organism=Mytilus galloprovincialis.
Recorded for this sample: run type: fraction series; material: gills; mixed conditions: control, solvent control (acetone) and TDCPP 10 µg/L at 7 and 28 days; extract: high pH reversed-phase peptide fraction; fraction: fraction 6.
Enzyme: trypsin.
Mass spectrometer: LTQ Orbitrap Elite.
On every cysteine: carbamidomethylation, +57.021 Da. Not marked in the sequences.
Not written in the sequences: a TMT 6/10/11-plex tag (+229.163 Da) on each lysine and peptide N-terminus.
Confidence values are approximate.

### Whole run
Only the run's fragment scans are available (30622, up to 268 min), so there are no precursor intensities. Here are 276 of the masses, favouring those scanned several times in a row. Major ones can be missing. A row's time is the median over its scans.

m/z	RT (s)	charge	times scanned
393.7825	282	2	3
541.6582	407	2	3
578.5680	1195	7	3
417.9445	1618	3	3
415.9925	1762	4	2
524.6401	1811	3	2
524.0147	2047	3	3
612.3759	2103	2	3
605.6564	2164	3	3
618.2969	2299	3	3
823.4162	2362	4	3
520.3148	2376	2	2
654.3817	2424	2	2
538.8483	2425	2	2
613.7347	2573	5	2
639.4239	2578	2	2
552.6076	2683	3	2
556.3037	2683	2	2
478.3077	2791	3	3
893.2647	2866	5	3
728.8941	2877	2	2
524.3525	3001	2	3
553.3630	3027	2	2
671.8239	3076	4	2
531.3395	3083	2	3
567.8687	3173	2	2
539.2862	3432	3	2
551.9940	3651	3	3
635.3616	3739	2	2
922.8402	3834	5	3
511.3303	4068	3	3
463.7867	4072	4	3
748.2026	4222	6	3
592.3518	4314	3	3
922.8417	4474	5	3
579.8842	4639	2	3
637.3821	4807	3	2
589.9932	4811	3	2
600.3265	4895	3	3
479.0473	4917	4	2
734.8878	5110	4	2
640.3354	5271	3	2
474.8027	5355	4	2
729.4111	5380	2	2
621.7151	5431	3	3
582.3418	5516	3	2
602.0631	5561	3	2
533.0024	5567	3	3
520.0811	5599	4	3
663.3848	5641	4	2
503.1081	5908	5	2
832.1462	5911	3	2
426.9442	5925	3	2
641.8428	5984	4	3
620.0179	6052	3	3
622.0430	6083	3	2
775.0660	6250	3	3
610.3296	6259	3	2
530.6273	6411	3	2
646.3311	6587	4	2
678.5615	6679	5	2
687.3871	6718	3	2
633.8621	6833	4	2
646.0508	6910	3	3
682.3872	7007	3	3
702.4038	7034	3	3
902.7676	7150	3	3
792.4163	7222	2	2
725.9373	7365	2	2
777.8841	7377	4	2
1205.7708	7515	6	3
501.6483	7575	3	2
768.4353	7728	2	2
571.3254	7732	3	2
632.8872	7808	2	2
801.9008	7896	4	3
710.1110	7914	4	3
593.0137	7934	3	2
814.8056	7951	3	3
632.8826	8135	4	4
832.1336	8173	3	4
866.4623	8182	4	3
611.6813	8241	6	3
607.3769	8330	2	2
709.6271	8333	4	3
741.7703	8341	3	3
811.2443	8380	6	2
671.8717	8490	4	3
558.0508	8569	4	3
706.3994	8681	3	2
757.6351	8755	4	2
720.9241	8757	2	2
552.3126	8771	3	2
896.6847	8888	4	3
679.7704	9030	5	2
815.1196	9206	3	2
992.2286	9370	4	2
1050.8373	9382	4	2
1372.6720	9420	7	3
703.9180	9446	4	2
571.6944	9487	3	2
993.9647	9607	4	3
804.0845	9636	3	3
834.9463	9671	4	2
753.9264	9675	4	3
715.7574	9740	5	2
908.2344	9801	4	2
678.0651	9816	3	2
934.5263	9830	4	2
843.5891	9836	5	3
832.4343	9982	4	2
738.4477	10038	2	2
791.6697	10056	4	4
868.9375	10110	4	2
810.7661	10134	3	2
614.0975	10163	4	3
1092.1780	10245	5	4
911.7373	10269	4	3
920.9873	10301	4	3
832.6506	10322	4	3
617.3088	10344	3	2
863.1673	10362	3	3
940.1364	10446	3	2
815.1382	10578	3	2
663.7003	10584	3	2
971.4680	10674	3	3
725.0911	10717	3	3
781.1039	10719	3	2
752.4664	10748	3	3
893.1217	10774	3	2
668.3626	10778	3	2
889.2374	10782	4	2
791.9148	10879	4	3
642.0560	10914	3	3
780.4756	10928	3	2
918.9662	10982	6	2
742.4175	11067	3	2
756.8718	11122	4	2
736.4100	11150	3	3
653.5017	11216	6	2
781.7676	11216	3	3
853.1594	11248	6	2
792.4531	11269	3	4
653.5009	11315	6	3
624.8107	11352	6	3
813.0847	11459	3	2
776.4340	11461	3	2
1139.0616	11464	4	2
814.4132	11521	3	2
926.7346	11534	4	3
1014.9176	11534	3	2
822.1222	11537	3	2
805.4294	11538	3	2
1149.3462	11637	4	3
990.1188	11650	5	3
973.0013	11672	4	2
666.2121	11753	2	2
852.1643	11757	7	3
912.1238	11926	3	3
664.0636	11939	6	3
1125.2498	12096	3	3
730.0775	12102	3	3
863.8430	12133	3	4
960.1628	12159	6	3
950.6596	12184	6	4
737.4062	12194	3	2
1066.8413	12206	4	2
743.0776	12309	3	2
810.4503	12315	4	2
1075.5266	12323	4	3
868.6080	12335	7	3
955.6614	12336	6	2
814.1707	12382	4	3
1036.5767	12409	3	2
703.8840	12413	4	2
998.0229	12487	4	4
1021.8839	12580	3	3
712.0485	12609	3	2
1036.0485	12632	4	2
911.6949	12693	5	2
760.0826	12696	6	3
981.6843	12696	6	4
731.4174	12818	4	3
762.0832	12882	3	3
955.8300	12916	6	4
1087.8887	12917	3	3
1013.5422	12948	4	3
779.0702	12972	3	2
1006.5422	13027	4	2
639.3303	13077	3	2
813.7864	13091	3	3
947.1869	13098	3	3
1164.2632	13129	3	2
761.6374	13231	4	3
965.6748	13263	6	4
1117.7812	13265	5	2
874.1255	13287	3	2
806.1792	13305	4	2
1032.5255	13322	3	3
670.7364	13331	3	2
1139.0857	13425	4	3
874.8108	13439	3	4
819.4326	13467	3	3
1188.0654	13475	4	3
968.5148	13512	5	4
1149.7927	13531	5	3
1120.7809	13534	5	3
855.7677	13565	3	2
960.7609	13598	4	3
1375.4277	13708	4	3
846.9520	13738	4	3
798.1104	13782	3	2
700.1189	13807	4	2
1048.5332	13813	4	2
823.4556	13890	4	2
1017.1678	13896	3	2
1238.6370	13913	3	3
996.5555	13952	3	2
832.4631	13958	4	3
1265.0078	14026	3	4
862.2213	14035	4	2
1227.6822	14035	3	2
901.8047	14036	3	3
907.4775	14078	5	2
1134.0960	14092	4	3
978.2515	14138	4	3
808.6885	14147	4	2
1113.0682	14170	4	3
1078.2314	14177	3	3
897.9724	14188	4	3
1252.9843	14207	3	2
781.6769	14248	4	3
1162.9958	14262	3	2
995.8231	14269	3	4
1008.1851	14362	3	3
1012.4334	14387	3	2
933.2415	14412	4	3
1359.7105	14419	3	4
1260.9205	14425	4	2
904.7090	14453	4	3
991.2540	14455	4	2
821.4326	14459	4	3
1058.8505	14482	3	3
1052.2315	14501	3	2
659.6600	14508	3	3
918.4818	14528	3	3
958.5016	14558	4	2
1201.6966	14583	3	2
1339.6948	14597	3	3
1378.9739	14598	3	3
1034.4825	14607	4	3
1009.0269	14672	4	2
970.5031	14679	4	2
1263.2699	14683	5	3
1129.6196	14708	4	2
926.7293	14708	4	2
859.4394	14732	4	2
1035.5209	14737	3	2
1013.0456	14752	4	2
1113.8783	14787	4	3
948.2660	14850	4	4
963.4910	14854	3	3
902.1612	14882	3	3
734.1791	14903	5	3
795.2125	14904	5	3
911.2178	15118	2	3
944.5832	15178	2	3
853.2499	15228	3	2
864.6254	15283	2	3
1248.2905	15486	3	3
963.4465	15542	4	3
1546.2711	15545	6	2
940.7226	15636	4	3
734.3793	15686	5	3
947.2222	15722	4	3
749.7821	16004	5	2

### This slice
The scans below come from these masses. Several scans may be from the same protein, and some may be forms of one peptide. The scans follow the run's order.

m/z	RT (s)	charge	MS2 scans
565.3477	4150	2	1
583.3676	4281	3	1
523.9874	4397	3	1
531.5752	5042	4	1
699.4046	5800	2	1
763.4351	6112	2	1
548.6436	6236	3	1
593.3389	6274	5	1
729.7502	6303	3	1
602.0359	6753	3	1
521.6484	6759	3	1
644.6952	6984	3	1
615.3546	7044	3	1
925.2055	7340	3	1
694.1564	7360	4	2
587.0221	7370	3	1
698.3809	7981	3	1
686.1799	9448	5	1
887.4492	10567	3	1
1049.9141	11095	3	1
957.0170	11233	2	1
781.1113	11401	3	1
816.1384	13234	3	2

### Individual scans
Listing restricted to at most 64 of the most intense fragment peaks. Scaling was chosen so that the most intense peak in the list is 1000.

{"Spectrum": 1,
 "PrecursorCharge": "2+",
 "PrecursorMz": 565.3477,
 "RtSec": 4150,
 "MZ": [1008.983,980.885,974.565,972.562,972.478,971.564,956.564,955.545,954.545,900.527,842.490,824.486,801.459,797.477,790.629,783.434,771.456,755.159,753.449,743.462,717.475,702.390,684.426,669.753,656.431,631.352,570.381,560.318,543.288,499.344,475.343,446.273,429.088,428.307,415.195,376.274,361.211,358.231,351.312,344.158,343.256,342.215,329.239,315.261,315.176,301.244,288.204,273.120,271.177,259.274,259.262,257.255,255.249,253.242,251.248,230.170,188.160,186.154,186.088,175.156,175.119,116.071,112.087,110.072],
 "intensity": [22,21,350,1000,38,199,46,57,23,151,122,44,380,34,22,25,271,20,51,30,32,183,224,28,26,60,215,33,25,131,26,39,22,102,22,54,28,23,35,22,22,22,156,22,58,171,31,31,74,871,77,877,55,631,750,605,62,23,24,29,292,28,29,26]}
Best candidate: VVAANSALR
Conf.: 99%
Fragment matches:
mz,ion
112.087,Imm-R-NH3
175.119,y1
230.170,cleaved tag
271.177,y2-NH3
273.120,ANS internal
288.204,y2
301.244,a1
329.239,b1
342.215,y3-NH3
344.158,AANS internal
428.307,b2
446.273,y4
499.344,b3
543.288,y5-NH3
560.318,y5
570.381,b4
631.352,y6
656.431,a5
684.426,b5
702.390,y7
743.462,a6
753.449,b6-H2O
771.456,b6
801.459,y8
824.486,b7-H2O
842.490,b7

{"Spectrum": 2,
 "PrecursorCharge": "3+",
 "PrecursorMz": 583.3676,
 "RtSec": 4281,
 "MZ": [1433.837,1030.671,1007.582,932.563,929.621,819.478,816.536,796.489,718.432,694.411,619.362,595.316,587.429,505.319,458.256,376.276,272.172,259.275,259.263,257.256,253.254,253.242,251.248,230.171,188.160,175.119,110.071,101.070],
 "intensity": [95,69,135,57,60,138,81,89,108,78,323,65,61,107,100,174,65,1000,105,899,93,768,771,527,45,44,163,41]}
Best candidate: KAGTLTVNEK
Conf.: 99%
Fragment matches:
mz,ion
230.171,cleaved tag
376.276,y1
505.319,y2
587.429,b1
619.362,y3
718.432,y4
816.536,b4
819.478,y5
929.621,b5
932.563,y6
1030.671,b6

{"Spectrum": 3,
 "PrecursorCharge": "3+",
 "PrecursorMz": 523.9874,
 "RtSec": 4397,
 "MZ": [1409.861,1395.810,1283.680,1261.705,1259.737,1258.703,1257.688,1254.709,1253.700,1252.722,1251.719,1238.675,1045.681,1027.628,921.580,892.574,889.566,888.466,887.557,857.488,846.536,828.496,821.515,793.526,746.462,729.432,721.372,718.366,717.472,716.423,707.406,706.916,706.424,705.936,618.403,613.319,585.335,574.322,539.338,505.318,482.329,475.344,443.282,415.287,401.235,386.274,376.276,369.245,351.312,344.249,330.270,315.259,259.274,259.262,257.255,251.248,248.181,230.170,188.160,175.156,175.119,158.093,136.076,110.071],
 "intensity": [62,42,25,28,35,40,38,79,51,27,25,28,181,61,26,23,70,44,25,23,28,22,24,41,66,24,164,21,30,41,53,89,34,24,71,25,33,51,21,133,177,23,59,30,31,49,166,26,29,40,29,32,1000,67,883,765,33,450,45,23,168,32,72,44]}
Best candidate: GNINKPELAR
Conf.: 90%
Fragment matches:
mz,ion
158.093,y1-NH3
175.119,y1
230.170,cleaved tag
401.235,b2
585.335,y5
1395.810,b9

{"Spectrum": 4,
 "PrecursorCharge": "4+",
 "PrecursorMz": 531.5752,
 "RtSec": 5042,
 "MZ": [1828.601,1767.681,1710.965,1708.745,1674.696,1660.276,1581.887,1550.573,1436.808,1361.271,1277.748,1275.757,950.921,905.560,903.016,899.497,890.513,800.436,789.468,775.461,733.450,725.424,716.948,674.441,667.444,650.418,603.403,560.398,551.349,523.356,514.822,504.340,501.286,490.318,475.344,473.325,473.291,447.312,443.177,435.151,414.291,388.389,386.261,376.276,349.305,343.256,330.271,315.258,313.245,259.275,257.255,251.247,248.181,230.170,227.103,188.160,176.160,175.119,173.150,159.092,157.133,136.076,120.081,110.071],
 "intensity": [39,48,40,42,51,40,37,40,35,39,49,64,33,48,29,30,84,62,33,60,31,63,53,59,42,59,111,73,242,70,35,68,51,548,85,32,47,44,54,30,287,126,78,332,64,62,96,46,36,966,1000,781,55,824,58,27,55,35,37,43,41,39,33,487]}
Best candidate: LAHVKPETDAINK
Conf.: 99%
Fragment matches:
mz,ion
110.071,Imm-H
230.170,cleaved tag
315.258,a1
343.256,b1
376.276,y1
414.291,b2
443.177,PETD internal
473.291,y2-NH3
490.318,y2
504.340,b5^2
523.356,a3
551.349,b3
603.403,y3
650.418,b4
674.441,y4
725.424,b9^2
789.468,y5
890.513,y6

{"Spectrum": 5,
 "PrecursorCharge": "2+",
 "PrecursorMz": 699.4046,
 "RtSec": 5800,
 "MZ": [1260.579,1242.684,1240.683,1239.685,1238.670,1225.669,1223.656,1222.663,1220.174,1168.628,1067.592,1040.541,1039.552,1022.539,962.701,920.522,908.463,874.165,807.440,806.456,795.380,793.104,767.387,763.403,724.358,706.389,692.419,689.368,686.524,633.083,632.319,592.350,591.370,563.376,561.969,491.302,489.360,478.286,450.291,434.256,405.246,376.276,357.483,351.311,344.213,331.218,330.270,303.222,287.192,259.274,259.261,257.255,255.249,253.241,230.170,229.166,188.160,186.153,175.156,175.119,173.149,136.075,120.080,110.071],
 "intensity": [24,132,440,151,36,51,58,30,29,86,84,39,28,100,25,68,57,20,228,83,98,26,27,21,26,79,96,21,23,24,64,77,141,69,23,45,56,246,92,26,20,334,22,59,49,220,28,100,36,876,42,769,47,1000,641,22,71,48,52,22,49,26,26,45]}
Best candidate: TFITNTDK
Conf.: 99%
Fragment matches:
mz,ion
120.080,Imm-F
230.170,cleaved tag
303.222,a1
331.218,b1
376.276,y1
450.291,a2
478.286,b2
491.302,y2
563.376,a3
591.370,b3
592.350,y3
689.368,y4-NH3
692.419,b4
706.389,y4
806.456,b5
807.440,y5
920.522,y6
1022.539,b7
1067.592,y7

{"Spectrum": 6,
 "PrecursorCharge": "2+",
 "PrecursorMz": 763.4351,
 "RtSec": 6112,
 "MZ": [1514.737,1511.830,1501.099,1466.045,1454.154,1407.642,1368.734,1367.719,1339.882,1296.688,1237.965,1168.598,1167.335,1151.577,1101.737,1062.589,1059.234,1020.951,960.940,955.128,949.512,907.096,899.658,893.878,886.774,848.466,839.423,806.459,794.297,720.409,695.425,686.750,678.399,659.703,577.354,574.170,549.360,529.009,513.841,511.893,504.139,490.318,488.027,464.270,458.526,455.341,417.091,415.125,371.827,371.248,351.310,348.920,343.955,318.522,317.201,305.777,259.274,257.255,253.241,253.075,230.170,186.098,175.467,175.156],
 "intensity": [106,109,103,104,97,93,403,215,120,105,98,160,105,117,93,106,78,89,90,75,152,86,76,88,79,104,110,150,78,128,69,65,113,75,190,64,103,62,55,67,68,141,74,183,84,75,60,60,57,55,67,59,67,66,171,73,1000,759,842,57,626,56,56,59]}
Best candidate: SFLTQTENK
Conf.: 99%
Fragment matches:
mz,ion
230.170,cleaved tag
317.201,b1
464.270,b2
490.318,y2
549.360,a3
577.354,b3
678.399,b4
720.409,y4
806.459,b5
848.466,y5
949.512,y6
1062.589,y7

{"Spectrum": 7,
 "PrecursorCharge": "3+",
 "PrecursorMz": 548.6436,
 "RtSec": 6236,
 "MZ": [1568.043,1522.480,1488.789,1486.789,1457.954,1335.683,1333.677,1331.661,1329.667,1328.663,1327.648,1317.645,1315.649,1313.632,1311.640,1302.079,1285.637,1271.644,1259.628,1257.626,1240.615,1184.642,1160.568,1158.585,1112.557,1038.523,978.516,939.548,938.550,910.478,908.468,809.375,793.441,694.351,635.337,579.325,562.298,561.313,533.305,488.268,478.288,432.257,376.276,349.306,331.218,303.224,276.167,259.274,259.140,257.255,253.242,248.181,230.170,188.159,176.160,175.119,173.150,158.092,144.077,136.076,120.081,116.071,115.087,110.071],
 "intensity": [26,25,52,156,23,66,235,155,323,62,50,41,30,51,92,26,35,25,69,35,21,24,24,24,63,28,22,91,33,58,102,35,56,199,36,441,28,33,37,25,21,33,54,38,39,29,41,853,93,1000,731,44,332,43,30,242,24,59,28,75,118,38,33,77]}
Best candidate: TFKDDFGVTR
Conf.: 99%
Fragment matches:
mz,ion
120.081,Imm-F
158.092,y1-NH3
175.119,y1
230.170,cleaved tag
259.140,y2-NH3
276.167,y2
303.224,a1
331.218,b1
432.257,y4
478.288,b2
533.305,b5^2
561.313,y5-H2O
562.298,y5-NH3
579.325,y5
694.351,y6
809.375,y7

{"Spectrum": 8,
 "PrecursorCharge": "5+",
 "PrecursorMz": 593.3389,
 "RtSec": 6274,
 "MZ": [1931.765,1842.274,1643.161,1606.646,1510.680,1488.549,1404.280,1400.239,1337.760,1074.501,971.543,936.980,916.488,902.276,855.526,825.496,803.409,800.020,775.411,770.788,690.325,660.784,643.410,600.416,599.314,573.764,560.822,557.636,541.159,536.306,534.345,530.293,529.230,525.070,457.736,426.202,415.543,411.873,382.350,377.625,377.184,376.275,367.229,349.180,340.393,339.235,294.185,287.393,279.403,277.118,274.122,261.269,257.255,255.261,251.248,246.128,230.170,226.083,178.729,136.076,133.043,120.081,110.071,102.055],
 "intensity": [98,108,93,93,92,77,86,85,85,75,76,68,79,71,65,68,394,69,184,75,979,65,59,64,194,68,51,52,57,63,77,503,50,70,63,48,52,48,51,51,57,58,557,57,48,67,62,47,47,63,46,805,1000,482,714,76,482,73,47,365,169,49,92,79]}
Best candidate: HYCIIENPVLKDKECK
Conf.: 80%
Fragment matches:
mz,ion
102.055,Imm-E
110.071,Imm-H
133.043,Imm-C(cam)
136.076,Imm-Y
230.170,cleaved tag
339.235,a1
367.229,b1
376.275,y1
530.293,b2
536.306,y2
690.325,b3
775.411,a4
803.409,b4
916.488,b5

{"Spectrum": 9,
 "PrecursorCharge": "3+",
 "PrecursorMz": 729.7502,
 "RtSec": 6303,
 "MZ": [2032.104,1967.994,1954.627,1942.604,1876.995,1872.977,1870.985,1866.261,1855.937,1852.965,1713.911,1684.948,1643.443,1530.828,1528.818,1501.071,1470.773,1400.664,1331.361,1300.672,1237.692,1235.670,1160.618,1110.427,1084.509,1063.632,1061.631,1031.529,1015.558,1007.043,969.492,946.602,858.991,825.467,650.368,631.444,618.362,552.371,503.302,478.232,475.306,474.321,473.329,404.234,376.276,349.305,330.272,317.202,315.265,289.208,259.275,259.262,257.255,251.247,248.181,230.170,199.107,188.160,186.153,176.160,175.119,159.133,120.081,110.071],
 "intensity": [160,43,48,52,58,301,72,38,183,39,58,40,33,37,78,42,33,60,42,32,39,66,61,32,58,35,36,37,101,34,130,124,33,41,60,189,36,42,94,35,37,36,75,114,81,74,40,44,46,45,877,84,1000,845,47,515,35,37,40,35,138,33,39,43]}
Best candidate: SSVFGFDDKDKVR
Conf.: 90%
Fragment matches:
mz,ion
120.081,Imm-F
175.119,y1
230.170,cleaved tag
289.208,a1
317.202,b1
404.234,b2
475.306,a3
503.302,b3
552.371,y5^2
631.444,y3
650.368,b4
969.492,b7
1084.509,b8
1684.948,y10

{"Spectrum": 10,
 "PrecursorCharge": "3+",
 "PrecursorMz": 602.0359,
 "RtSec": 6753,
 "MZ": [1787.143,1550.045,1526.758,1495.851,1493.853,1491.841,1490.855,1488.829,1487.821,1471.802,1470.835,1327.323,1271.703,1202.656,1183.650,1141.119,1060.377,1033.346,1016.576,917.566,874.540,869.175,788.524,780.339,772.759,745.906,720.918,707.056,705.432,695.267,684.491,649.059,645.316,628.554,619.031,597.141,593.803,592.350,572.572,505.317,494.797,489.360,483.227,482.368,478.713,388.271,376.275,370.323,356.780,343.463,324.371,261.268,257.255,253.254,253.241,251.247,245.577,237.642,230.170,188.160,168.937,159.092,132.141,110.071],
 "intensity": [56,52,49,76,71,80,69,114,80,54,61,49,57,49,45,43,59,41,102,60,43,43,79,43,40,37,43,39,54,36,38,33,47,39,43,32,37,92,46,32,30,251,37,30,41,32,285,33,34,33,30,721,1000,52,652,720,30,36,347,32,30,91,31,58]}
Best candidate: KNGEEWLIK
Conf.: 90%
Fragment matches:
mz,ion
159.092,Imm-W
230.170,cleaved tag
376.275,y1
489.360,y2
788.524,y4
917.566,y5
1016.576,b5
1202.656,b6

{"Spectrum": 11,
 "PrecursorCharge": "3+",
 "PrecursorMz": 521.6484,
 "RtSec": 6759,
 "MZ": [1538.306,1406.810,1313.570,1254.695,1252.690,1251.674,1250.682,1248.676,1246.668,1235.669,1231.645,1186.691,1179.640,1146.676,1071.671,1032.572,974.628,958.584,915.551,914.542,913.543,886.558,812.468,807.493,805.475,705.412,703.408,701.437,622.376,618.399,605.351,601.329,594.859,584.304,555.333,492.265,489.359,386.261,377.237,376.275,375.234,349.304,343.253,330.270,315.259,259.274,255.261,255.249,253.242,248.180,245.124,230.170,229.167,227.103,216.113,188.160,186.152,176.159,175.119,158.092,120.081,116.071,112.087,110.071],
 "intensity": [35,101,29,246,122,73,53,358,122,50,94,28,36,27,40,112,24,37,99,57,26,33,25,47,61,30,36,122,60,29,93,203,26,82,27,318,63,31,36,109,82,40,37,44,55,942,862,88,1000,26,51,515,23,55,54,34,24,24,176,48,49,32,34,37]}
Best candidate: FDIKPEISR
Conf.: 99%
Fragment matches:
mz,ion
112.087,Imm-R-NH3
120.081,Imm-F
158.092,y1-NH3
175.119,y1
230.170,cleaved tag
245.124,y2-NH3
375.234,y3
377.237,b1
492.265,b2
584.304,y5-NH3
594.859,b6^2
601.329,y5
605.351,b3
958.584,y6
1071.671,y7
1186.691,y8

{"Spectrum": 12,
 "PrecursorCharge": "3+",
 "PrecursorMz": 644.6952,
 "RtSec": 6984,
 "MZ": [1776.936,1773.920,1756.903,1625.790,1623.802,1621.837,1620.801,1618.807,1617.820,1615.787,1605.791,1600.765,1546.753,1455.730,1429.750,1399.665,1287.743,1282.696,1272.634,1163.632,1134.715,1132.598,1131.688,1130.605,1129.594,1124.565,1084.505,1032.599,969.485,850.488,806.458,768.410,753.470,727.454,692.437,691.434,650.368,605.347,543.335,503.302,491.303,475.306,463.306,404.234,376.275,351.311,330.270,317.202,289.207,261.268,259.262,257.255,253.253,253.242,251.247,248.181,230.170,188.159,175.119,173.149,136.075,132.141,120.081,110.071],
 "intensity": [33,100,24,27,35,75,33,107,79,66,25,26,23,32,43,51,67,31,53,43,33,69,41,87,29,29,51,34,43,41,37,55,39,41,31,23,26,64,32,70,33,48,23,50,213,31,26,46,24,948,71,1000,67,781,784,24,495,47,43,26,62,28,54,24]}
Relative to scan 9, this peptide measures about 255.16 Da lighter. Recurring here: scan 9's b1, b2, b3, b4, b7 and b8. Moved by the same mass: that scan's y3 to 376.275 (y1 here).
Best candidate: SSVFGFDDKDK
Conf.: 90%
Fragment matches:
mz,ion
120.081,Imm-F
230.170,cleaved tag
289.207,a1
317.202,b1
376.275,y1
404.234,b2
475.306,a3
491.303,y2
503.302,b3
650.368,b4
969.485,b7
1084.505,b8
1282.696,y7
1429.750,y8

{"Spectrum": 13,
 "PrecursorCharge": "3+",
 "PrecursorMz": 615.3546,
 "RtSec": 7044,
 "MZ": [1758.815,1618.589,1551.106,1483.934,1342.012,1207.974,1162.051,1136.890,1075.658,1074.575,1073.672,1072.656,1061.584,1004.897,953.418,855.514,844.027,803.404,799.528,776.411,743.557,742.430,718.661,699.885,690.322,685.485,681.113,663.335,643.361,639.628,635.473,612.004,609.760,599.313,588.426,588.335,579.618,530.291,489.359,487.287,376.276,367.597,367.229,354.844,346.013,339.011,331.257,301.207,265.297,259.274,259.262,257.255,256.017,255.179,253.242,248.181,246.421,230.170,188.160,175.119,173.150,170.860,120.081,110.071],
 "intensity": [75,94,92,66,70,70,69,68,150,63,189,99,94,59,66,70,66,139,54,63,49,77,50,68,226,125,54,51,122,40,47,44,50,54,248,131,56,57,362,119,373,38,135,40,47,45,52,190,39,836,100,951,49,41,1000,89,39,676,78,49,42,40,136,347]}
Best candidate: HYCIIENPVLK
Conf.: 99%
Fragment matches:
mz,ion
110.071,Imm-H
230.170,cleaved tag
367.229,b1
376.276,y1
489.359,y2
530.291,b2
588.426,y3
685.485,y4
690.322,b3
799.528,y5
803.404,b4

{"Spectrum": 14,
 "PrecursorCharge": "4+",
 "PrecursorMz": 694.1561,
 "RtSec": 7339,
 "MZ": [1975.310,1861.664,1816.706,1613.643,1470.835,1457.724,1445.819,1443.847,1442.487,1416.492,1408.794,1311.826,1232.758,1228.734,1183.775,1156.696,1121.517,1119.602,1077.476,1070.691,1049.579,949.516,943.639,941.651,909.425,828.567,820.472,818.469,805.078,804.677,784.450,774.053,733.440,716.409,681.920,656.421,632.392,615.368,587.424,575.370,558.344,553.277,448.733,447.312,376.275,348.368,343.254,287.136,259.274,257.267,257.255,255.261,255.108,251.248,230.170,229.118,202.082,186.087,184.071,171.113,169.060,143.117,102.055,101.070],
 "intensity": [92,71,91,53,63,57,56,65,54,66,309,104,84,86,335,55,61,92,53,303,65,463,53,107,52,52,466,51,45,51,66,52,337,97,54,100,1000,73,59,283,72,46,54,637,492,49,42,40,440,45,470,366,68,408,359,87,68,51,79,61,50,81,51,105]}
Best candidate: KQLLELQANSAAVESTGQAK
Conf.: 99%
Fragment matches:
mz,ion
101.070,Imm-Q
102.055,Imm-E
143.117,AV-CO internal
171.113,AV internal
184.071,NS-H2O internal
186.087,AN internal
202.082,NS internal
229.118,VE internal
230.170,cleaved tag
287.136,TGQ internal
376.275,y1
447.312,y2
558.344,y3-NH3
575.370,y3
587.424,b1
615.368,y4-NH3
632.392,y4
656.421,b7^2
716.409,y5-NH3
733.440,y5
820.472,y6
828.567,b3
941.651,b4
949.516,y7
1070.691,b5
1119.602,y9
1183.775,b6
1311.826,b7

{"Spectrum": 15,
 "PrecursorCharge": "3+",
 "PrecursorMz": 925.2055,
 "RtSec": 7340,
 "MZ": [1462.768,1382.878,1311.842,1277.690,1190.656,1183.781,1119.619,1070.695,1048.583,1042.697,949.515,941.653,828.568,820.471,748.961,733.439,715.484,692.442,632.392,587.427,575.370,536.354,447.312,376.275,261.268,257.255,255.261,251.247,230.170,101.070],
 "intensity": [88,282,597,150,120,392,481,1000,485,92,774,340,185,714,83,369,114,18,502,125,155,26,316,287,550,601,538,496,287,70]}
Same neutral mass as scan 14, at another charge and at about the same time. Recurring here: that scan's y1, y2, y3, y4, y5, y6, y7 and y9.
Best candidate: KQLLELQANSAAVESTGQAK
Conf.: 99%
Fragment matches:
mz,ion
101.070,Imm-Q
230.170,cleaved tag
376.275,y1
447.312,y2
575.370,y3
587.427,b1
632.392,y4
715.484,b2
733.439,y5
748.961,b9^2
820.471,y6
828.568,b3
941.653,b4
949.515,y7
1042.697,a5
1048.583,y8
1070.695,b5
1119.619,y9
1183.781,b6
1190.656,y10
1277.690,y11
1311.842,b7
1382.878,b8
1462.768,y13

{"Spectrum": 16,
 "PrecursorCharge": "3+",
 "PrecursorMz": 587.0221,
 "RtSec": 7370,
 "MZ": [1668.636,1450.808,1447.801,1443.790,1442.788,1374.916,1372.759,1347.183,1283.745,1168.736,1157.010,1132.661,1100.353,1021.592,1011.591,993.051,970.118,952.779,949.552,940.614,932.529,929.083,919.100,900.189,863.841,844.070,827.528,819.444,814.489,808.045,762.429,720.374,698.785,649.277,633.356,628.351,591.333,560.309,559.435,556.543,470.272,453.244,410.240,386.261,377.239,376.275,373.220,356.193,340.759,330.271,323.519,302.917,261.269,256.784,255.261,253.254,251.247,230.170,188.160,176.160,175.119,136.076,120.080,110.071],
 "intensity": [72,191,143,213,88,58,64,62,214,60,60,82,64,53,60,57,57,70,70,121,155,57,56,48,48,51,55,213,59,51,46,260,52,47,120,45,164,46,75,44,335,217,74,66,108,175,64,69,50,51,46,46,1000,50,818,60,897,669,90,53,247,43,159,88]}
Best candidate: FVDEVLKPPTR
Conf.: 99%
Fragment matches:
mz,ion
120.080,Imm-F
175.119,y1
230.170,cleaved tag
356.193,y3-NH3
373.220,y3
377.239,b1
453.244,y4-NH3
470.272,y4
591.333,b3
720.374,b4
819.444,b5
827.528,y5
932.529,b6
940.614,y6
1283.745,y9

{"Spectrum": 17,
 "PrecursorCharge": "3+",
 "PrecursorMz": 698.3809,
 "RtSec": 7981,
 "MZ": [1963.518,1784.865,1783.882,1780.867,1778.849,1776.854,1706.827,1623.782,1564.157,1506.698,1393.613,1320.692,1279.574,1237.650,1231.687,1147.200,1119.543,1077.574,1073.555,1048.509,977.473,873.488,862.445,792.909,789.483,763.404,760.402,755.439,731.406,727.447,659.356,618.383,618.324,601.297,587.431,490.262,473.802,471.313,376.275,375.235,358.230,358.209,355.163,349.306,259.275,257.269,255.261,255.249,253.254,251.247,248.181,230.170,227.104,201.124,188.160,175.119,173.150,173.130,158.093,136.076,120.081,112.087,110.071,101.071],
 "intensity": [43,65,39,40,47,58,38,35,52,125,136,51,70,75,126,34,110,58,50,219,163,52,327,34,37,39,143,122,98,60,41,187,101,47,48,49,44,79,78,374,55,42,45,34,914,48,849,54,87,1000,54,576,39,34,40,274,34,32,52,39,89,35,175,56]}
Best candidate: KLNCAADMLQDSLR
Conf.: 99%
Fragment matches:
mz,ion
101.071,Imm-Q
112.087,Imm-R-NH3
158.093,y1-NH3
175.119,y1
230.170,cleaved tag
358.209,y3-NH3
375.235,y3
490.262,y4
587.431,b1
601.297,y5-NH3
618.324,y5
731.406,y6
862.445,y7
977.473,y8
1048.509,y9
1119.543,y10
1231.687,b7
1279.574,y11
1393.613,y12
1506.698,y13

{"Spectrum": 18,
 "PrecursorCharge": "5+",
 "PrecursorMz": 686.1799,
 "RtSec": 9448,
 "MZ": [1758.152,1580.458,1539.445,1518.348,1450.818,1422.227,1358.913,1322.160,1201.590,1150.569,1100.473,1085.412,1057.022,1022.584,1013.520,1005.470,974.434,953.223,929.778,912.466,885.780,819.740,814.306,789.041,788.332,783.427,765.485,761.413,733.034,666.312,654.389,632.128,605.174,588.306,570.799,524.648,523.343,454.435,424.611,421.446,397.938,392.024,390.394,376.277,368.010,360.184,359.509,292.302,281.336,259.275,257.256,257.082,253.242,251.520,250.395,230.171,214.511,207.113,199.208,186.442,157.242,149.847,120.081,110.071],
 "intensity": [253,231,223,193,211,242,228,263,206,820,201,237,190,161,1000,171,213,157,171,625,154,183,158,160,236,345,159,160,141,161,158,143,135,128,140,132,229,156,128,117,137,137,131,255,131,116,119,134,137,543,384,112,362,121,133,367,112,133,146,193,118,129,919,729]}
Best candidate: RKPVEGYDISFLVTNVHTEEMFK
Conf.: 90%
Fragment matches:
mz,ion
110.071,Imm-H
120.081,Imm-F
230.171,cleaved tag
376.277,y1
523.343,y2
654.389,y3
783.427,y4
912.466,y5
1013.520,y6
1150.569,y7

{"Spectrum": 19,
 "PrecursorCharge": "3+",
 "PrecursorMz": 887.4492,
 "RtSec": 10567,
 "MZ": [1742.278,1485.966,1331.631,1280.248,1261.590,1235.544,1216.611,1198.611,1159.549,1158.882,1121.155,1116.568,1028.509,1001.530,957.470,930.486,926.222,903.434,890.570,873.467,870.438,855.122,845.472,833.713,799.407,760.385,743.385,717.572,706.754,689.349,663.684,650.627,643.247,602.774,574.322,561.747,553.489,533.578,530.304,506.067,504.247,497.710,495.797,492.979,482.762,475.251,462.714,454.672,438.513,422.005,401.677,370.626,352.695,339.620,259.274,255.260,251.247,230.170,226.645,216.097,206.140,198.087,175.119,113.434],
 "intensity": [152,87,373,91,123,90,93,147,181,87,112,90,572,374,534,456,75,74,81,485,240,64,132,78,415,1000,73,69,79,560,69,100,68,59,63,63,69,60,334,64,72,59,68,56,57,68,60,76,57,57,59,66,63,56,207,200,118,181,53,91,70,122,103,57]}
Best candidate: NMVDAIGANTLATMASAGPDQQVR
Conf.: 99%
Fragment matches:
mz,ion
175.119,y1
198.087,NT-H2O internal
216.097,NT internal
230.170,cleaved tag
475.251,b2
530.304,y4
574.322,b3
689.349,b4
760.385,b5
799.407,y7
845.472,a6
870.438,y8
873.467,b6
930.486,b7
957.470,y9
1001.530,b8
1028.509,y10
1159.549,y11
1198.611,b10-H2O
1216.611,b10
1331.631,y13

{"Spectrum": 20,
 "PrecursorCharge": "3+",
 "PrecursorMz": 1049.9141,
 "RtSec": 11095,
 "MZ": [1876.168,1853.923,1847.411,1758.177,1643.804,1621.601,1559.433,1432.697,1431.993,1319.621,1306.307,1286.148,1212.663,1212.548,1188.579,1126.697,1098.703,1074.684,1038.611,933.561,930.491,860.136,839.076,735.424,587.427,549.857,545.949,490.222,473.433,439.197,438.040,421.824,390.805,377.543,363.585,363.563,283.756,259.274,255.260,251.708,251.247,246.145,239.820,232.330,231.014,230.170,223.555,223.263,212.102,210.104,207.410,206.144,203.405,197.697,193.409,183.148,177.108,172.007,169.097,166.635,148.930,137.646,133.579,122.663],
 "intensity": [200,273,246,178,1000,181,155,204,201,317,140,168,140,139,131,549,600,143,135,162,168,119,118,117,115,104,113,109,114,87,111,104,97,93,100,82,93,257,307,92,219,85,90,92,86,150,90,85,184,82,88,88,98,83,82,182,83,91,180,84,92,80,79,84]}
Best candidate: KQGTGPVPAPIPNIMEELVQTQADR
Conf.: 90%
Fragment matches:
mz,ion
230.170,cleaved tag
587.427,b1
930.491,y8
1098.703,a7
1126.697,b7
1188.579,y10
1319.621,y11
1432.697,y12
1643.804,y14
1853.923,y16

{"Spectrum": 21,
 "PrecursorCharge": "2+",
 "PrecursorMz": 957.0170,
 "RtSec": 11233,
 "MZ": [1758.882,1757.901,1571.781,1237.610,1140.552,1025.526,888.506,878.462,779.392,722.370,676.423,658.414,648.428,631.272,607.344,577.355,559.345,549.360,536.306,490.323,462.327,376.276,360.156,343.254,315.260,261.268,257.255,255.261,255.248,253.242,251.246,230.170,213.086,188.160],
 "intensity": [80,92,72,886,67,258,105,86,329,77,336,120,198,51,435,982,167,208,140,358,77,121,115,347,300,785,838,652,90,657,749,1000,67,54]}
Best candidate: IFSVPDFVGDACK
Conf.: 99%
Fragment matches:
mz,ion
213.086,PD internal
230.170,cleaved tag
315.260,a1
343.254,b1
360.156,PDF internal
376.276,y1
462.327,a2
490.323,b2
536.306,y2
549.360,a3
559.345,b3-H2O
577.355,b3
607.344,y3
631.272,PDFVGD internal
648.428,a4
658.414,b4-H2O
676.423,b4
722.370,y4
779.392,y5
878.462,y6
888.506,b6
1025.526,y7
1140.552,y8
1237.610,y9

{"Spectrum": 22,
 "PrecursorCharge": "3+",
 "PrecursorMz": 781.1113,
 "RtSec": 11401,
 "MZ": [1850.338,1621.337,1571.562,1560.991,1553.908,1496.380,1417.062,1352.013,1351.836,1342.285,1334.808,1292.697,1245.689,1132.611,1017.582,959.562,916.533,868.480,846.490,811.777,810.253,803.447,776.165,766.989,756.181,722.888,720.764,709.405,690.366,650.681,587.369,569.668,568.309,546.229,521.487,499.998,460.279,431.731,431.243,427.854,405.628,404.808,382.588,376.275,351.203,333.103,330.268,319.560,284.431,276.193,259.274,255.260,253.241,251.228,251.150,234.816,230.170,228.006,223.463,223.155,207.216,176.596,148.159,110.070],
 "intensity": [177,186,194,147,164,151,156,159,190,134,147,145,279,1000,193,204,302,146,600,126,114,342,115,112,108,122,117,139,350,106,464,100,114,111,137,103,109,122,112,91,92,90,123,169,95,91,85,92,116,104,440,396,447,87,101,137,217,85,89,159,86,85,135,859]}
Best candidate: VMTELLTDLHLGTTPNK
Conf.: 99%
Fragment matches:
mz,ion
110.070,Imm-H
230.170,cleaved tag
376.275,y1
460.279,b2
587.369,y3
690.366,b4
803.447,b5
846.490,y6
916.533,b6
959.562,y7
1017.582,b7
1132.611,b8
1245.689,b9

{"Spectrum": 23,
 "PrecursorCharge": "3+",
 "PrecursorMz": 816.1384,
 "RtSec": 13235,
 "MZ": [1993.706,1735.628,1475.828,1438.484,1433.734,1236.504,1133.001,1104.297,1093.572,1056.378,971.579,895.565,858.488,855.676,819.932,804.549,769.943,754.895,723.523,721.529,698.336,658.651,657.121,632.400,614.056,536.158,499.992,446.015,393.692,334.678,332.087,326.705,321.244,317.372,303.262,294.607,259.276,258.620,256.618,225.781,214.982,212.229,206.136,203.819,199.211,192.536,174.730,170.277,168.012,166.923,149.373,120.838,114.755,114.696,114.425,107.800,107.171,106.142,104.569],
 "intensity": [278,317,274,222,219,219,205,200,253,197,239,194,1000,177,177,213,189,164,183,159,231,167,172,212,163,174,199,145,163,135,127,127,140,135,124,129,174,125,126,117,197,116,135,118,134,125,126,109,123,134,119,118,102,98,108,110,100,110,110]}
Best candidate: VVFGPELVLLGPDEQFTK
Conf.: 60%
Fragment matches:
mz,ion
632.400,b4
858.488,b6
971.579,b7
1093.572,y7
1475.828,y11

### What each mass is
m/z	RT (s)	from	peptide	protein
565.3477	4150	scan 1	VVAANSALR	Major vault protein (A0A8B6C847)
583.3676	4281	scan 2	KAGTLTVNEK	Heparan sulfate proteoglycan 2 (Perlecan) (A0A8B6E7A6)
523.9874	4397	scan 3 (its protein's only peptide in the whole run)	GNINKPELAR	Sister chromatid cohesion protein PDS5 (A0A8B6EIQ8) (rests on one peptide)
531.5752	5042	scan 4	LAHVKPETDAINK	60 kDa SS-A/Ro ribonucleoprotein (A0A8B6BMA9)
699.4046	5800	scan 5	TFITNTDK	EF-hand domain-containing protein (A0A8B6BEK1)
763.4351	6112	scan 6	SFLTQTENK	Heparan sulfate proteoglycan 2 (Perlecan) (A0A8B6E7A6)
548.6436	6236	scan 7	TFKDDFGVTR	Major vault protein (A0A8B6C847)
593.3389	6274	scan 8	HYCIIENPVLKDKECK (uncertain)	Major vault protein (A0A8B6C847), if the peptide is right
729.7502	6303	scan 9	SSVFGFDDKDKVR	Major vault protein (A0A8B6C847)
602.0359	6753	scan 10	KNGEEWLIK	Major vault protein (A0A8B6C847)
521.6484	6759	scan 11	FDIKPEISR	EF-hand domain-containing protein (A0A8B6BEK1)
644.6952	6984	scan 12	SSVFGFDDKDK	Major vault protein (A0A8B6C847)
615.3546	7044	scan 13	HYCIIENPVLK	Major vault protein (A0A8B6C847)
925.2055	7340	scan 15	KQLLELQANSAAVESTGQAK	Major vault protein (A0A8B6C847)
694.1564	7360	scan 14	KQLLELQANSAAVESTGQAK	Major vault protein (A0A8B6C847)
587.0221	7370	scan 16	FVDEVLKPPTR	EF-hand domain-containing protein (A0A8B6BEK1)
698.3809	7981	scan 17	KLNCAADMLQDSLR	EF-hand domain-containing protein (A0A8B6BEK1)
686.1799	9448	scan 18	RKPVEGYDISFLVTNVHTEEMFK	Actin-related protein 2/3 complex subunit 4 (A0A8B6DGJ7)
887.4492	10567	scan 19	NMVDAIGANTLATMASAGPDQQVR	Major vault protein (A0A8B6C847)
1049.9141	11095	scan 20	KQGTGPVPAPIPNIMEELVQTQADR	EF-hand domain-containing protein (A0A8B6BEK1)
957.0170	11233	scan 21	IFSVPDFVGDACK	Major vault protein (A0A8B6C847)
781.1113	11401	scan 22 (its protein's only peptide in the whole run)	VMTELLTDLHLGTTPNK	ATP-binding cassette, subfamily G (WHITE), member 2 (A0A8B6DS38) (rests on one peptide)
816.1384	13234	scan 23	VVFGPELVLLGPDEQFTK (uncertain)	a variant or close relative of Major vault protein (A0A8B6C847), if the peptide is right

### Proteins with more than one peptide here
- Scans 1, 7, 9, 10, 12, 13, 14, 15, 19 and 21: 9 peptides of Major vault protein (MGAL_10B062589, A0A8B6C847). These scans cover residues 62-72, 119-127, 239-257, 562-574, 602-614, 695-714 and 788-811 of its 858 residues. Scans 8 and 23 may belong here too.
- Scans 2 and 6: 2 peptides of Heparan sulfate proteoglycan 2 (Perlecan) (MGAL_10B066868, A0A8B6E7A6). These scans cover residues 1074-1083 and 1535-1543 of its 1704 residues.
- Scans 5, 11, 16, 17 and 20: 5 peptides of EF-hand domain-containing protein (MGAL_10B044847, A0A8B6BEK1). These scans cover residues 587-611, 673-681, 690-697, 738-751 and 932-942 of its 948 residues.